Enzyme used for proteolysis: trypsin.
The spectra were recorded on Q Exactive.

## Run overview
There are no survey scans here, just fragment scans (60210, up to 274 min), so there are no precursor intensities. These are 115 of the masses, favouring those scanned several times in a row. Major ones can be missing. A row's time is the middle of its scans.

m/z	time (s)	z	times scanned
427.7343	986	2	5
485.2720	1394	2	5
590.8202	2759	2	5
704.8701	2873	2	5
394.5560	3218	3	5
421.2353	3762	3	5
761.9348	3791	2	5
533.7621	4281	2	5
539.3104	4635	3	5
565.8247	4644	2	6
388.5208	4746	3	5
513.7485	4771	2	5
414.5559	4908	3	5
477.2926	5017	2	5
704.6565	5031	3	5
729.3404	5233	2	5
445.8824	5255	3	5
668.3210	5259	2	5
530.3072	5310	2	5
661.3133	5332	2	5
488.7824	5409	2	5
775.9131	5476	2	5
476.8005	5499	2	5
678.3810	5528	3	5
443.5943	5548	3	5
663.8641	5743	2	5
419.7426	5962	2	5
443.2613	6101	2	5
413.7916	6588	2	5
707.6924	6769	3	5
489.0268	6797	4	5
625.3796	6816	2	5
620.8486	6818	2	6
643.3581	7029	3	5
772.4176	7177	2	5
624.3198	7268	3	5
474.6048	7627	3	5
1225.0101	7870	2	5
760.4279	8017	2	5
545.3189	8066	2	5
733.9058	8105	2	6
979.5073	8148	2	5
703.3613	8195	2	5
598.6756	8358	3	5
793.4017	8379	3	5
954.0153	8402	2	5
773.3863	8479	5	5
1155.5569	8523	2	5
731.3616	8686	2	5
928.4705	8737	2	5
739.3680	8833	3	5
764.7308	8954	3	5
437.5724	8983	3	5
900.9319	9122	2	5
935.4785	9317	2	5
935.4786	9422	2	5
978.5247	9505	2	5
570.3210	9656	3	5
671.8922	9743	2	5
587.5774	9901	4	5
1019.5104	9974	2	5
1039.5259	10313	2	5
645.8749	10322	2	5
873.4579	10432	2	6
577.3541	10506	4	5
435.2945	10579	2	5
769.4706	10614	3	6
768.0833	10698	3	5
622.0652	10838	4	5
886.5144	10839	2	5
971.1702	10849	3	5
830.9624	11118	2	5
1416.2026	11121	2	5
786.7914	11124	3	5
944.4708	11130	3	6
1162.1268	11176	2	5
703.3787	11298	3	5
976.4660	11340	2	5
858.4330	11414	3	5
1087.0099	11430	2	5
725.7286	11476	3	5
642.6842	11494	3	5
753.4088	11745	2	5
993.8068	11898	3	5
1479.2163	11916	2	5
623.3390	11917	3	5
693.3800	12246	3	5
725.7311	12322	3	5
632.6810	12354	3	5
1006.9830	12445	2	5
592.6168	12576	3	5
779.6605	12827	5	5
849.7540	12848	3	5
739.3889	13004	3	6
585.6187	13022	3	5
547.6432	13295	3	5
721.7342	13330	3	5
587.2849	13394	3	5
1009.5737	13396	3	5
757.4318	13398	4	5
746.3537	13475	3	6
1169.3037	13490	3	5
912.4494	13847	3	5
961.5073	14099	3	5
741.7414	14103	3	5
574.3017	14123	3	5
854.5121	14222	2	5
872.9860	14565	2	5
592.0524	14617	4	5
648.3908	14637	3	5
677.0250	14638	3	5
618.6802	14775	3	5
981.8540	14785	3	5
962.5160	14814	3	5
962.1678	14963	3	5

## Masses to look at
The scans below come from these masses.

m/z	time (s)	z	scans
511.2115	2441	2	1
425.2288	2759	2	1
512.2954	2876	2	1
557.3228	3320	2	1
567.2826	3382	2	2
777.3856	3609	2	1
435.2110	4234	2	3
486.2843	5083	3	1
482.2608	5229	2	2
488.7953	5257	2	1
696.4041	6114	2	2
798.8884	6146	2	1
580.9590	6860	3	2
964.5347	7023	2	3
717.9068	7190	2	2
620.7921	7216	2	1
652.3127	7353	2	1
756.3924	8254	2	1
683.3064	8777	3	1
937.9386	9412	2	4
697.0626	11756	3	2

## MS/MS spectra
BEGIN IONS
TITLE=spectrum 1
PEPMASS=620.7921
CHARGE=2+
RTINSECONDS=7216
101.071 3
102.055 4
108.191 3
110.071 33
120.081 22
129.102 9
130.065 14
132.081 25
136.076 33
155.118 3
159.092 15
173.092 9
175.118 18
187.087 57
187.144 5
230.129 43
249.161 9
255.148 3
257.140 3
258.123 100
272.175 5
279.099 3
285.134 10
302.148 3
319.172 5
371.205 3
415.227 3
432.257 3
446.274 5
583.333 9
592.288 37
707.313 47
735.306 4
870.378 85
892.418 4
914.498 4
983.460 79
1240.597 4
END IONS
Fragment ions: immonium Y 136.076 | immonium W 159.092 | y1 175.118 | a2 230.129 | b2 258.123 | int(YD) 279.099 | y3-NH3 302.148 | y3 319.172 | b3 371.205 | y4-NH3 415.227 | y4 432.257 | y5 592.288 | y6 707.313 | y7 870.378 | y8 983.460
Best match: AWLYDC[Carbamidomethyl]LGSR - confident, 99%

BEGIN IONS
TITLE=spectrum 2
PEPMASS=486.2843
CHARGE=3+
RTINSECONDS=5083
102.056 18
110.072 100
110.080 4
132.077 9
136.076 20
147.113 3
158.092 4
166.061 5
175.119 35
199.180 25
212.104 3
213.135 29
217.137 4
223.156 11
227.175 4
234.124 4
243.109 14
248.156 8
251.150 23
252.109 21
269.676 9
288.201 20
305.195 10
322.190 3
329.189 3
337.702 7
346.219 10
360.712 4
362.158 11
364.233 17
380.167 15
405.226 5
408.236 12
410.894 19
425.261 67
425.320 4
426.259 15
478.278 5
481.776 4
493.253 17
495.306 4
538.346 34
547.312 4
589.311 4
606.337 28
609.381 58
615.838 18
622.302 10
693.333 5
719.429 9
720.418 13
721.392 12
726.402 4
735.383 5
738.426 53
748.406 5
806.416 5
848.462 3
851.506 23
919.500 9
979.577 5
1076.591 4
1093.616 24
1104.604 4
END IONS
Fragment ions: immonium E 102.056 | immonium H 110.072 | y1-NH3 158.092 | y1 175.119 | a2 199.180 | y3 2+ 213.135 | int(LH-CO) 223.156 | b2 227.175 | int(NQ) 243.109 | int(LH) 251.150 | int(HN) 252.109 | y4 2+ 269.676 | y2 288.201 | y5 2+ 305.195 | int(ALH) 322.190 | b3-H2O 346.219 | y6-H2O 2+ 360.712 | b3 364.233 | int(HNQ) 380.167 | y3-NH3 408.236 | y10 3+ 410.894 | y3 425.261 | y7 2+ 426.259 | b4 478.278 | y8-NH3 2+ 481.776 | int(LHNQ) 493.253 | y4 538.346 | y9 2+ 547.312 | b5-NH3 589.311 | b5 606.337 | y5 609.381 | y10 2+ 615.838 | y6-H2O 720.418 | y6-NH3 721.392 | y6 738.426 | b7 848.462 | y7 851.506 | b8 919.500 | y8 979.577 | y9-NH3 1076.591 | y9 1093.616
Best match: ILHNQLEALHIR - confident, 99%

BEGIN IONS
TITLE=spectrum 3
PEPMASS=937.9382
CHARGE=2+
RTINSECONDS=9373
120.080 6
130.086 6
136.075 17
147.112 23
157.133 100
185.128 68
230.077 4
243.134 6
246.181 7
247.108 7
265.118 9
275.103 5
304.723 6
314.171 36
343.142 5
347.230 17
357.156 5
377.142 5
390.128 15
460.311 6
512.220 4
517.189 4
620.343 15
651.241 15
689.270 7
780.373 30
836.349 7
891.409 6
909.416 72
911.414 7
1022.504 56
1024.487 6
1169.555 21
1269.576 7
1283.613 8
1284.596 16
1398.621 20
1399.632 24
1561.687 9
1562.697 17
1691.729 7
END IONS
Fragment ions: immonium F 120.080 | y1-NH3 130.086 | immonium Y 136.075 | y1 147.112 | a2 157.133 | b2 185.128 | int(DN) 230.077 | int(IE) 243.134 | y2 246.181 | b3 314.171 | y3 347.230 | y4 460.311 | y5 620.343 | b6-NH3 689.270 | y6 780.373 | b7-NH3 836.349 | y7-H2O 891.409 | y7 909.416 | y8 1022.504 | y10 1283.613 | y12 1561.687 | y12 iso1 1562.697
Best match: AIEYDNFIEC[Carbamidomethyl]C[Carbamidomethyl]LTVK - confident, 99%

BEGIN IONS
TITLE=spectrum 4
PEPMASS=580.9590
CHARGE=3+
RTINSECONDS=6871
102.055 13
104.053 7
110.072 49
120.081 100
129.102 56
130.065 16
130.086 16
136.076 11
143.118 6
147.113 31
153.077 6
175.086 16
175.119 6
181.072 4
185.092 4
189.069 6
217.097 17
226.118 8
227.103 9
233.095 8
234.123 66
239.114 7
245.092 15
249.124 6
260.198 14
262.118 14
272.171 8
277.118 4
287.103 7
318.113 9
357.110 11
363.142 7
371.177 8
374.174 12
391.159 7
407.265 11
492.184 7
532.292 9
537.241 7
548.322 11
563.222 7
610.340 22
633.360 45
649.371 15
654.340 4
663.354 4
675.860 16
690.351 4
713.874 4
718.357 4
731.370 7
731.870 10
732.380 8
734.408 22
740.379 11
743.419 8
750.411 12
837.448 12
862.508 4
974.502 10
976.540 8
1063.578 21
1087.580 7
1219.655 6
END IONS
Fragment ions: immonium E 102.055 | immonium M 104.053 | immonium F 120.081 | y1-H2O 129.102 | y1-NH3 130.086 | y1 147.113 | int(MG) 189.069 | int(PE) 227.103 | a2 234.123 | b2-NH3 245.092 | int(FE-CO) 249.124 | y2 260.198 | b2 262.118 | int(FE) 277.118 | int(EMG) 318.113 | int(PEF) 374.174 | b3 391.159 | y3 407.265 | y9 2+ 532.292 | y11 2+ 610.340 | y5 633.360 | y12 2+ 675.860 | y13-H2O 2+ 731.370 | y13-NH3 2+ 731.870 | y6 734.408 | y13 2+ 740.379 | y7 862.508 | y8 976.540 | y9 1063.578 | y11 1219.655
Best match: NFEMGVSNKTPEFLK - confident, 99%

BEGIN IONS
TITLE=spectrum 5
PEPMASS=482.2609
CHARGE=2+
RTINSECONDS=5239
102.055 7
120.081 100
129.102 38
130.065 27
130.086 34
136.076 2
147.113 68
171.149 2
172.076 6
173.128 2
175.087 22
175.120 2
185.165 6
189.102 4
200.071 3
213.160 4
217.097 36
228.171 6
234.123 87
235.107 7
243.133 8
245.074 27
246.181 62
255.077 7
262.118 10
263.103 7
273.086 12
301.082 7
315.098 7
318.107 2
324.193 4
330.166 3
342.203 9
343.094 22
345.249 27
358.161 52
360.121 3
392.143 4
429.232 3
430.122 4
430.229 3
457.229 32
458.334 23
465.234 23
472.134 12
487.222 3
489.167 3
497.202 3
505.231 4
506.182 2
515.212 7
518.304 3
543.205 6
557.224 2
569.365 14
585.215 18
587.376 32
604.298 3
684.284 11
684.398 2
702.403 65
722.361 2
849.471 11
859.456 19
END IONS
Fragment ions: none
Best match: unidentified

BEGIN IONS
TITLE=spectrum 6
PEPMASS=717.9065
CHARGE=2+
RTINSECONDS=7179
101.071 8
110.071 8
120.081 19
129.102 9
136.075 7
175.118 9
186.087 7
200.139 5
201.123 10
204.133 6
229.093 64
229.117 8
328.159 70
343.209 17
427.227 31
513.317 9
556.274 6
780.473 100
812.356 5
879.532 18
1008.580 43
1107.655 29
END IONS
Fragment ions: immonium Q 101.071 | y1 175.118 | int(VE-CO) 201.123 | b2 229.093 | int(VE) 229.117 | b3 328.159 | y3 343.209 | b4 427.227 | y5 513.317 | b5 556.274 | y8 780.473 | y9 879.532 | y10 1008.580 | y11 1107.655
Best match: [Carbamyl]-GQVVEVPAVAVPAR - fairly confident, 90%

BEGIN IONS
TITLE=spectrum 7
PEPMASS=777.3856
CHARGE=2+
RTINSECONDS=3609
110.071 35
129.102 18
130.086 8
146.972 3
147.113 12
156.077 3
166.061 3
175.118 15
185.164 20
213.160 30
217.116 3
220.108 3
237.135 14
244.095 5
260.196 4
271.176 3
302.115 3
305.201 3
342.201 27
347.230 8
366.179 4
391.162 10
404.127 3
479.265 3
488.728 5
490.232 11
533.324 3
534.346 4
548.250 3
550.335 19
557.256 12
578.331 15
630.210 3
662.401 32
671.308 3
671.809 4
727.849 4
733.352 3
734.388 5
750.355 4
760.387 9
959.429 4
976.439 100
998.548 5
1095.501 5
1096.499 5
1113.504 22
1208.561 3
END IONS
Fragment ions: immonium H 110.071 | y1-H2O 129.102 | y1-NH3 130.086 | y1 147.113 | a2 185.164 | b2 213.160 | int(VH) 237.135 | int(EN) 244.095 | y2 260.196 | b3 342.201 | y3 347.230 | int(EVH) 366.179 | int(LEVH) 479.265 | y8 2+ 488.728 | y9-H2O 2+ 548.250 | a5 550.335 | y9 2+ 557.256 | b5 578.331 | y11 2+ 671.308 | y11 2+ iso1 671.809 | y12 2+ 727.849 | y6 750.355 | y8-NH3 959.429 | y8 976.439 | y9-H2O 1095.501 | y9-H2O iso1 1096.499 | y9 1113.504
Best match: VLEVHPENC[Carbamidomethyl]ESLK - confident, 99%

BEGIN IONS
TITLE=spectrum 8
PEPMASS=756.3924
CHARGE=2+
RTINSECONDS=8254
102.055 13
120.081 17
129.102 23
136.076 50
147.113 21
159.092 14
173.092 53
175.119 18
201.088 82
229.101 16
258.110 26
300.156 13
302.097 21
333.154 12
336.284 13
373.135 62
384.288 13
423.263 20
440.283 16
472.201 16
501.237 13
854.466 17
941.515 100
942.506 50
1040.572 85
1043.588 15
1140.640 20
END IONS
Fragment ions: immonium E 102.055 | immonium F 120.081 | y1-H2O 129.102 | immonium Y 136.076 | y1 147.113 | a2 173.092 | b2 201.088 | b3 258.110 | int(EGD) 302.097 | int(NFA) 333.154 | b4 373.135 | y3 423.263 | b5 472.201 | y7 854.466 | y8 941.515 | y9 1040.572
Best match: AEGDVVSVNFAYLK - confident, 99%

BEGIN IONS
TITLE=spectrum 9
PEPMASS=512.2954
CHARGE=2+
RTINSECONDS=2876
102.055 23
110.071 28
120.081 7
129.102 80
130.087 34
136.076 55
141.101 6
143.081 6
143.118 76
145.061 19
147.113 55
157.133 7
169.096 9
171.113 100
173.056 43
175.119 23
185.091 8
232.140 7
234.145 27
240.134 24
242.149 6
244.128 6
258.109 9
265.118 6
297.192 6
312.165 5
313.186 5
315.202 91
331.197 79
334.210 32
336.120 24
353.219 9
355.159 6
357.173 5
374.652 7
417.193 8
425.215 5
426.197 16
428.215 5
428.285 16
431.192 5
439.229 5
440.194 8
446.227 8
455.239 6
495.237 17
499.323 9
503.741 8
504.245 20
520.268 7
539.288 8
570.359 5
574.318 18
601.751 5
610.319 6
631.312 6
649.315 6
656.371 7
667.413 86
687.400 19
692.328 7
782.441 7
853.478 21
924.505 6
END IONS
Fragment ions: y1-H2O 129.102 | y1-NH3 130.087 | int(PA-CO) 141.101 | int(AA) 143.081 | a2 143.118 | y1 147.113 | int(PA) 169.096 | b2 171.113 | int(PAA) 240.134 | b3 242.149 | int(AAD) 258.109 | y3-H2O 297.192 | y3 315.202 | y7 2+ 334.210 | int(PAAL) 353.219 | int(AADP) 355.159 | b4 357.173 | y4 428.285 | y5 499.323 | y6 570.359 | y7 667.413 | y8 782.441 | y9 853.478 | y10 924.505
Best match: VAADPAALPAK - confident, 99%

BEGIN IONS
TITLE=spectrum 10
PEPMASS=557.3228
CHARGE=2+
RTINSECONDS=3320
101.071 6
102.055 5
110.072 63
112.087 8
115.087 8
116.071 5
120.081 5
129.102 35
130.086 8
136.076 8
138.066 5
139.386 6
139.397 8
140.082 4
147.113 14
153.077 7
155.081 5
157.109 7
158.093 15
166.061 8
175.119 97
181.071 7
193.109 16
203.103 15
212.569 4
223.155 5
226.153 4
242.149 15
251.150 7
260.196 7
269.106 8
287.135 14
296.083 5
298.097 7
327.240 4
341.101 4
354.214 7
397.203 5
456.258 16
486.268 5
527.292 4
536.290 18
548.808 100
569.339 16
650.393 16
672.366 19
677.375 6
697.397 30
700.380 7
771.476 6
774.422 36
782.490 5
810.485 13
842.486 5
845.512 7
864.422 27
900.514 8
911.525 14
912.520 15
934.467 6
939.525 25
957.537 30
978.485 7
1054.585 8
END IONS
Fragment ions: immonium Q 101.071 | immonium E 102.055 | immonium R-NH3 112.087 | y1-H2O 157.109 | y1-NH3 158.093 | y1 175.119 | int(IQ) 242.149 | y2-NH3 287.135 | b4 456.258 | y4-H2O 527.292 | p-NH3 2+ 548.808 | b5 569.339 | b6 697.397 | y6 771.476 | a7 782.490 | b7 810.485 | y7 900.514 | a8 911.525 | a8 iso1 912.520 | b8 939.525 | y8 957.537
Best match: RGEIIQLER - confident, 99%

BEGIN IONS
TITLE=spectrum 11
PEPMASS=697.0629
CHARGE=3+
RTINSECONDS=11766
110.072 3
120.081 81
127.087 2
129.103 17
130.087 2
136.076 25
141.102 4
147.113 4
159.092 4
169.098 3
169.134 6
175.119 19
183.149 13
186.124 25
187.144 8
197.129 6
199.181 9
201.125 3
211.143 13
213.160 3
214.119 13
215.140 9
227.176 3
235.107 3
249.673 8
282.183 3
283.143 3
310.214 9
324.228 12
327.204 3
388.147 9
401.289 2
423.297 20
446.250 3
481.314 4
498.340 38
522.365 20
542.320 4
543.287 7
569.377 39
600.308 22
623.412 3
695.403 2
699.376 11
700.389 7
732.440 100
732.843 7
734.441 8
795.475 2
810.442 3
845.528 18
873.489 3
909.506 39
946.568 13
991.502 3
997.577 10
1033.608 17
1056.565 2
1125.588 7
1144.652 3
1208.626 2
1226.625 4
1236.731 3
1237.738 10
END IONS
Fragment ions: immonium F 120.081 | immonium Y 136.076 | int(AP-CO) 141.102 | int(AP) 169.098 | a2 169.134 | y1 175.119 | int(PI-CO) 183.149 | int(TL-CO) 187.144 | b2 197.129 | int(II-CO) 199.181 | int(VT) 201.125 | int(PI) 211.143 | int(IV) 213.160 | int(TL) 215.140 | int(II) 227.176 | int(FS) 235.107 | y4 2+ 249.673 | int(APL) 282.183 | b3 310.214 | int(PII) 324.228 | int(TGND) 388.147 | y3 401.289 | b4 423.297 | y4-NH3 481.314 | y4 498.340 | b5 522.365 | y5 569.377 | b6 623.412 | y6 732.440 | y7 845.528 | b9 909.506 | y8 946.568 | y9 1033.608 | b10 1056.565 | b11-H2O 1125.588
Best match: VPIIVTGNDFSTLYAPLIR - fairly confident, 95%; or VPLIVTGNDFSTLYAPLIR - doubtful, 5%

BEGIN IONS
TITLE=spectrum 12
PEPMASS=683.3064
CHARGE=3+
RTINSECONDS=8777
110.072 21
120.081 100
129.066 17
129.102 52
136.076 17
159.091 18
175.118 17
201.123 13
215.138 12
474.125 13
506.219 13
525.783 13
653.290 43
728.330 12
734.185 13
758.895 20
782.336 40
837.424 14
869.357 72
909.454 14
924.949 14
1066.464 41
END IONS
Fragment ions: immonium F 120.081 | y1 175.118 | int(LS) 201.123 | y4 506.219 | y5 653.290 | y6 782.336 | y7 869.357 | b9 1066.464
Best match: KFPMFADNDLSEFDESR - fairly confident, 90%

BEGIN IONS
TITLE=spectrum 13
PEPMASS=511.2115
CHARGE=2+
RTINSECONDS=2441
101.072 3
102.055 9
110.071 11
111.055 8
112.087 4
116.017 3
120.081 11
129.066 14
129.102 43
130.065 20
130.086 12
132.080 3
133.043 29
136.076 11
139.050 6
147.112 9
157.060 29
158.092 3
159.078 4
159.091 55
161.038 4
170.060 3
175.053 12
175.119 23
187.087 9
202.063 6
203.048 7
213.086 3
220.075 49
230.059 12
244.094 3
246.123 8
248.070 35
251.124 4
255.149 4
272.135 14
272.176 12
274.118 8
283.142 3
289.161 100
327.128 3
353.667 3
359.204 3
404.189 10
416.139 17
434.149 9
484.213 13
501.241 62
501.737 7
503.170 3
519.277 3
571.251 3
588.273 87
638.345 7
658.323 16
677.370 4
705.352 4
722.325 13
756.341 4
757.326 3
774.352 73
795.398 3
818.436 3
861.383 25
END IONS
Fragment ions: immonium R-NH3 112.087 | a1 133.043 | y1-NH3 158.092 | immonium W 159.091 | y1 175.119 | int(PD) 213.086 | a2 220.075 | b2-H2O 230.059 | int(SW-CO) 246.123 | b2 248.070 | y4 2+ 251.124 | y2-NH3 272.135 | int(SW) 274.118 | y2 289.161 | int(PDN) 327.128 | y3 404.189 | b3-H2O 416.139 | b3 434.149 | y4-NH3 484.213 | y4 501.241 | b4-H2O 503.170 | y5-NH3 571.251 | y5 588.273 | y6-H2O 756.341 | y6-NH3 757.326 | y6 774.352 | y7 861.383
Best match: C[Carbamidomethyl]SWSPDNR - confident, 99%

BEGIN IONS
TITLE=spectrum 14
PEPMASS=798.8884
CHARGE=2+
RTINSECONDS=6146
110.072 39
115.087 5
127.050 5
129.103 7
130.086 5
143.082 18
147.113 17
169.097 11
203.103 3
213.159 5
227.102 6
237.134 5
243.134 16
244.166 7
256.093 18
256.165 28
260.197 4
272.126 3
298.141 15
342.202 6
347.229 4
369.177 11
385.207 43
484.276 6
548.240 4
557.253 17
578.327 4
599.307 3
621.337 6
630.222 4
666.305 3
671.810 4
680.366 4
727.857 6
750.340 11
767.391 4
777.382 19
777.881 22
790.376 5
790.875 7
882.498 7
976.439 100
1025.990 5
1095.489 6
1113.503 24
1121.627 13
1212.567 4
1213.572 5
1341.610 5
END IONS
Compared with scan 7, this peptide measures about 43.01 Da heavier. Recurring here: scan 7's y1, y2, y3, y6, y8, y9, y9 2+ and y12 2+. Moved by the same mass: scan 7's b2 to 256.165, b3 to 385.207, b5 to 621.337.
Fragment ions: immonium H 110.072 | a1 115.087 | y1-H2O 129.103 | y1-NH3 130.086 | b1 143.082 | y1 147.113 | int(PE) 227.102 | int(VH) 237.134 | int(LE) 243.134 | b2 256.165 | y2 260.197 | int(LEV) 342.202 | y3 347.229 | b3 385.207 | b4 484.276 | y9 2+ 557.253 | b5 621.337 | int(PENC[Carbamidomethyl]E) 630.222 | y12 2+ 727.857 | y6 750.340 | p-NH3 2+ 790.376 | p-NH3 2+ iso1 790.875 | y8 976.439 | y9-H2O 1095.489 | y9 1113.503 | y10 1212.567 | y10 iso1 1213.572 | y11 1341.610
Best match: [Carbamyl]-VLEVHPENC[Carbamidomethyl]ESLK - fairly confident, 90%

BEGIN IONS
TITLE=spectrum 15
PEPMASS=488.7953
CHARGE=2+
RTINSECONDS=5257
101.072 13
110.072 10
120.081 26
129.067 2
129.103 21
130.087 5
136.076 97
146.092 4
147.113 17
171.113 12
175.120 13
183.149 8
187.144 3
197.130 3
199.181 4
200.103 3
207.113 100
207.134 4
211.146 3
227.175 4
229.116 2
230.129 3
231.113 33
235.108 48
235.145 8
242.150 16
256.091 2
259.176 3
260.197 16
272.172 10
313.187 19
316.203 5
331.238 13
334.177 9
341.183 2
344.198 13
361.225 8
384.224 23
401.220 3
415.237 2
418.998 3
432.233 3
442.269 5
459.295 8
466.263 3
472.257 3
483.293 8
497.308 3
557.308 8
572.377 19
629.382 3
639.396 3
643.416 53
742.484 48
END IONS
Fragment ions: immonium Q 101.072 | y1-H2O 129.103 | y1-NH3 130.087 | immonium Y 136.076 | y1 147.113 | int(VA) 171.113 | int(QA) 200.103 | a2 207.113 | b2 235.108 | int(LQ) 242.150 | y2 260.197 | int(ALQ) 313.187 | y3 331.238 | b3 334.177 | int(ALQA) 384.224 | y4-NH3 442.269 | y4 459.295 | y5 572.377 | y6 643.416 | y7 742.484
Best match: AYVALQALK - confident, 99%

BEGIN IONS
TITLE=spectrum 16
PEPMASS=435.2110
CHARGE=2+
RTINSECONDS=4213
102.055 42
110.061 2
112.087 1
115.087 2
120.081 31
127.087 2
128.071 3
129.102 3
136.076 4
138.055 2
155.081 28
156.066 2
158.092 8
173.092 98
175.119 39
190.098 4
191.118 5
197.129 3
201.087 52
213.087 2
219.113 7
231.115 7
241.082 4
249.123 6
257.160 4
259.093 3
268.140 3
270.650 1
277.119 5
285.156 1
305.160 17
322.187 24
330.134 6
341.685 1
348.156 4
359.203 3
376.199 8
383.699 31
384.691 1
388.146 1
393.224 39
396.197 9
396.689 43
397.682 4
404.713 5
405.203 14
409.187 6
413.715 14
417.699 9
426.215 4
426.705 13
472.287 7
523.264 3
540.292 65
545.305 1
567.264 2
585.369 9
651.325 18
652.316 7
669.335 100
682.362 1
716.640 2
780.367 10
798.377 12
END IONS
Fragment ions: immonium E 102.055 | immonium R-NH3 112.087 | immonium F 120.081 | y1-NH3 158.092 | a2 173.092 | y1 175.119 | int(FA-CO) 191.118 | b2 201.087 | int(FA) 219.113 | int(EE-H2O) 241.082 | int(EF-CO) 249.123 | int(EE) 259.093 | y4 2+ 270.650 | int(EF) 277.119 | y2-NH3 305.160 | y2 322.187 | int(EFA) 348.156 | y3-NH3 376.199 | y3 393.224 | y4-NH3 523.264 | y4 540.292 | y5-H2O 651.325 | y5 669.335 | y6-H2O 780.367 | y6 798.377
Best match: AEEFAFR - confident, 99%

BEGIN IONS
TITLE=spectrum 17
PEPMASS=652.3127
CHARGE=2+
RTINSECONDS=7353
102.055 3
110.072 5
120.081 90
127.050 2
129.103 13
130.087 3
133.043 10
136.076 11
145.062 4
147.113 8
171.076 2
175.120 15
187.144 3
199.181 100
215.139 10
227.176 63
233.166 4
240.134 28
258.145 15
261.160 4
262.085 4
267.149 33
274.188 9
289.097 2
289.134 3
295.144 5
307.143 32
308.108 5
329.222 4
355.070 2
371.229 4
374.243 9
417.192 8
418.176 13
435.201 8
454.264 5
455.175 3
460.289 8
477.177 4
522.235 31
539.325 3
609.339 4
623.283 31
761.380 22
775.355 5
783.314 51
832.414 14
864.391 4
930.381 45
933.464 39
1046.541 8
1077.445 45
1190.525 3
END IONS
Fragment ions: none
Best match: no reliable match

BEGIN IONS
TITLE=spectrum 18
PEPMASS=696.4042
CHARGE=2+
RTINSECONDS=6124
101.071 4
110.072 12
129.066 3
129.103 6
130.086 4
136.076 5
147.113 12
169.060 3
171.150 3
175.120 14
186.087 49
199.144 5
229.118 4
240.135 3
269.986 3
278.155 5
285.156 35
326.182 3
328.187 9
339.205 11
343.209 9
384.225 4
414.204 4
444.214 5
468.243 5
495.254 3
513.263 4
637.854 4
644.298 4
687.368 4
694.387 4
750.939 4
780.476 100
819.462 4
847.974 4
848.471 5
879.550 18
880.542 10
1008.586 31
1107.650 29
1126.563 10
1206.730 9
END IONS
Against scan 6, this peptide measures about 43.00 Da lighter. Recurring here: that scan's y1, y3, y8, y9, y10 and y11. Shifted by that mass: that scan's b2 to 186.087, b3 to 285.156, b4 to 384.225, b5 to 513.263.
Fragment ions: immonium Q 101.071 | b2-NH3 169.060 | int(VV-CO) 171.150 | y1 175.120 | b2 186.087 | int(VV) 199.144 | int(VE) 229.118 | b3 285.156 | y3-NH3 326.182 | int(VVE) 328.187 | int(PAVA) 339.205 | y3 343.209 | b4 384.225 | b5-H2O 495.254 | b5 513.263 | y8 780.476 | y9 879.550 | y10 1008.586 | y11 1107.650 | y12 1206.730
Best match: GQVVEVPAVAVPAR - confident, 99%

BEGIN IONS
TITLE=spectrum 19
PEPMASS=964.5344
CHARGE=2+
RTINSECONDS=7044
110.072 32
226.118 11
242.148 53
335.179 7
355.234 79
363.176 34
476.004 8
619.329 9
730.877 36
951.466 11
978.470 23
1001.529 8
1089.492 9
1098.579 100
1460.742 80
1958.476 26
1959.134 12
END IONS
Fragment ions: immonium H 110.072 | int(PQ) 226.118 | b2 242.148 | b3 355.234 | int(PQH) 363.176 | y5 619.329 | y13 2+ 730.877 | y9 1001.529 | y10 1098.579 | y13 1460.742
Best match: IQLIPQHPPEGVTLTER - fairly confident, 90%

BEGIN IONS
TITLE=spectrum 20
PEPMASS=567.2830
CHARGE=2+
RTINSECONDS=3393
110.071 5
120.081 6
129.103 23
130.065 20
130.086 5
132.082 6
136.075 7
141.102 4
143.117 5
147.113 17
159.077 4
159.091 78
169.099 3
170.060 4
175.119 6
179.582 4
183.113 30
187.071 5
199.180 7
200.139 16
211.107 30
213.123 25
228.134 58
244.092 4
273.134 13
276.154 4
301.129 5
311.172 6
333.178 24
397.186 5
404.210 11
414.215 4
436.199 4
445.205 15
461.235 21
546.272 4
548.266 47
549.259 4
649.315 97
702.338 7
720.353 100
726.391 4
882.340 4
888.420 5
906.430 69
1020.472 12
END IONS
Fragment ions: y1-H2O 129.103 | y1-NH3 130.086 | y1 147.113 | int(GE-CO) 159.077 | immonium W 159.091 | int(GE) 187.071 | a2 200.139 | b2-NH3 211.107 | b2 228.134 | int(NW-CO) 273.134 | y2 276.154 | int(NW) 301.129 | y3 333.178 | b3-NH3 397.186 | y4 404.210 | b3 414.215 | y9-NH3 2+ 445.205 | y5 461.235 | y6 548.266 | y7 649.315 | y8-H2O 702.338 | y8 720.353 | y9-H2O 888.420 | y9 906.430 | y10 1020.472
Best match: LNWATSGAGEK - confident, 99%

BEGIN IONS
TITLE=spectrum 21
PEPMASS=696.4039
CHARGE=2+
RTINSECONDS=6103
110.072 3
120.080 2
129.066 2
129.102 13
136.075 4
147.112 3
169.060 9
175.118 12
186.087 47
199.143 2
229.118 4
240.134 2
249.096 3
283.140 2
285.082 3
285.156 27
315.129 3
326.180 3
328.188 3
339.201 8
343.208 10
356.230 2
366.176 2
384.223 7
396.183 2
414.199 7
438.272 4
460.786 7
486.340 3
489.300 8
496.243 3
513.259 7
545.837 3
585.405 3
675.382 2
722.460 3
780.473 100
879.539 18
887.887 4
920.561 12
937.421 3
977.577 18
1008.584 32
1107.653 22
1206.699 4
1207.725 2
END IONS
Same precursor as scan 18 and at about the same time. Shared peaks include that scan's b4, b5, y1, y3, y8, y9, y10 and y11.
Fragment ions: b2-NH3 169.060 | y1 175.118 | b2 186.087 | int(VV) 199.143 | int(VE) 229.118 | b3 285.156 | y3-NH3 326.180 | int(VVE) 328.188 | int(PAVA) 339.201 | y3 343.208 | a4 356.230 | b4 384.223 | int(PAVAV) 438.272 | b5-NH3 496.243 | b5 513.259 | y8 780.473 | y9 879.539 | y10 1008.584 | y11 1107.653
Best match: GQVVEVPAVAVPAR - confident, 99%

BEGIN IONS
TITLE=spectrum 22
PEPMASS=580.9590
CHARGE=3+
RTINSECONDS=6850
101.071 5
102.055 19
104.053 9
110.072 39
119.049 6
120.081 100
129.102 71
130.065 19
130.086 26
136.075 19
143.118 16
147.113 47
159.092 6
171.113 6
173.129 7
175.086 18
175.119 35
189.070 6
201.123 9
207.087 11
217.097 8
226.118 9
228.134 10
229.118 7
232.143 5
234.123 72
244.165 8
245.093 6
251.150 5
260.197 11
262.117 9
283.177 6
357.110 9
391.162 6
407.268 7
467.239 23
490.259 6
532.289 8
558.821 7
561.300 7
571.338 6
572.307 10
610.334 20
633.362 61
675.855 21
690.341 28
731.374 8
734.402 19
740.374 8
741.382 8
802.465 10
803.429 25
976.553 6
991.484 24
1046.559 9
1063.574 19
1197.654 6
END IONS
The same precursor as scan 4 and at about the same time. Shared peaks include that scan's y5, y6, y8, y9, y9 2+, y11 2+, y12 2+ and y13 2+.
Fragment ions: immonium E 102.055 | immonium M 104.053 | immonium F 120.081 | y1-H2O 129.102 | y1-NH3 130.086 | y1 147.113 | int(MG) 189.070 | a2 234.123 | b2-NH3 245.093 | y2 260.197 | b2 262.117 | b3 391.162 | y3 407.268 | y9 2+ 532.289 | y11 2+ 610.334 | y5 633.362 | y12 2+ 675.855 | y13-H2O 2+ 731.374 | y6 734.402 | y13 2+ 740.374 | y8 976.553 | y9-NH3 1046.559 | y9 1063.574
Best match: NFEMGVSNKTPEFLK - confident, 99%

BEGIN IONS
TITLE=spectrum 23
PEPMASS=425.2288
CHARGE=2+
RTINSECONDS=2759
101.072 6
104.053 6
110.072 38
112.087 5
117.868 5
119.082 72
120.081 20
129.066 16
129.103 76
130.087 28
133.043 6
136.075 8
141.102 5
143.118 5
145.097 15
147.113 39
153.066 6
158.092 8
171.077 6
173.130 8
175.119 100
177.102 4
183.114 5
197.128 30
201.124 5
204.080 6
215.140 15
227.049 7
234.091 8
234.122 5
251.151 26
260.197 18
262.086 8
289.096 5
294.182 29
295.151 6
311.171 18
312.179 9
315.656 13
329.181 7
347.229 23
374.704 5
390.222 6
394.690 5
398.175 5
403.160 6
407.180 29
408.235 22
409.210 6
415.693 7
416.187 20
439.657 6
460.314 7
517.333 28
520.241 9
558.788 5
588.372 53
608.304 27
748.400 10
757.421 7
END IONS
Fragment ions: y1-H2O 129.103 | y1-NH3 130.087 | immonium C(cam) 133.043 | y1 147.113 | a2 234.091 | y2 260.197 | b2 262.086 | int(C[Carbamidomethyl]AG) 289.096 | int(AGLS) 329.181 | y3 347.229 | y7 2+ 374.704 | y4 460.314 | y5 517.333 | y6 588.372 | y7 748.400
Best match: TC[Carbamidomethyl]AGLSLK - tentative, 50%; or TC[Carbamidomethyl]AGISLK - tentative, 50%

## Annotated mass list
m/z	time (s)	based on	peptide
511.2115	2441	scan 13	C[Carbamidomethyl]SWSPDNR
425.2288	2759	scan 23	TC[Carbamidomethyl]AGLSLK (I or L uncertain)
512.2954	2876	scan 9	VAADPAALPAK
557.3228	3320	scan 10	RGEIIQLER
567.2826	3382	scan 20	LNWATSGAGEK
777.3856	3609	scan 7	VLEVHPENC[Carbamidomethyl]ESLK
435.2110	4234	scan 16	AEEFAFR
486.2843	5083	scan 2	ILHNQLEALHIR
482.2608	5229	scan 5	unassigned
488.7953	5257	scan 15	AYVALQALK
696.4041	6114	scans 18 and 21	GQVVEVPAVAVPAR
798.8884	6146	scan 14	[Carbamyl]-VLEVHPENC[Carbamidomethyl]ESLK
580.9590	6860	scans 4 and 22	NFEMGVSNKTPEFLK
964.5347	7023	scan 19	IQLIPQHPPEGVTLTER
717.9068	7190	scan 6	[Carbamyl]-GQVVEVPAVAVPAR
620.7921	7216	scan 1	AWLYDC[Carbamidomethyl]LGSR
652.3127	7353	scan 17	unassigned
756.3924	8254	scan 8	AEGDVVSVNFAYLK
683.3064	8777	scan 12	KFPMFADNDLSEFDESR
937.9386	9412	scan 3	AIEYDNFIEC[Carbamidomethyl]C[Carbamidomethyl]LTVK
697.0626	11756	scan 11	VPIIVTGNDFSTLYAPLIR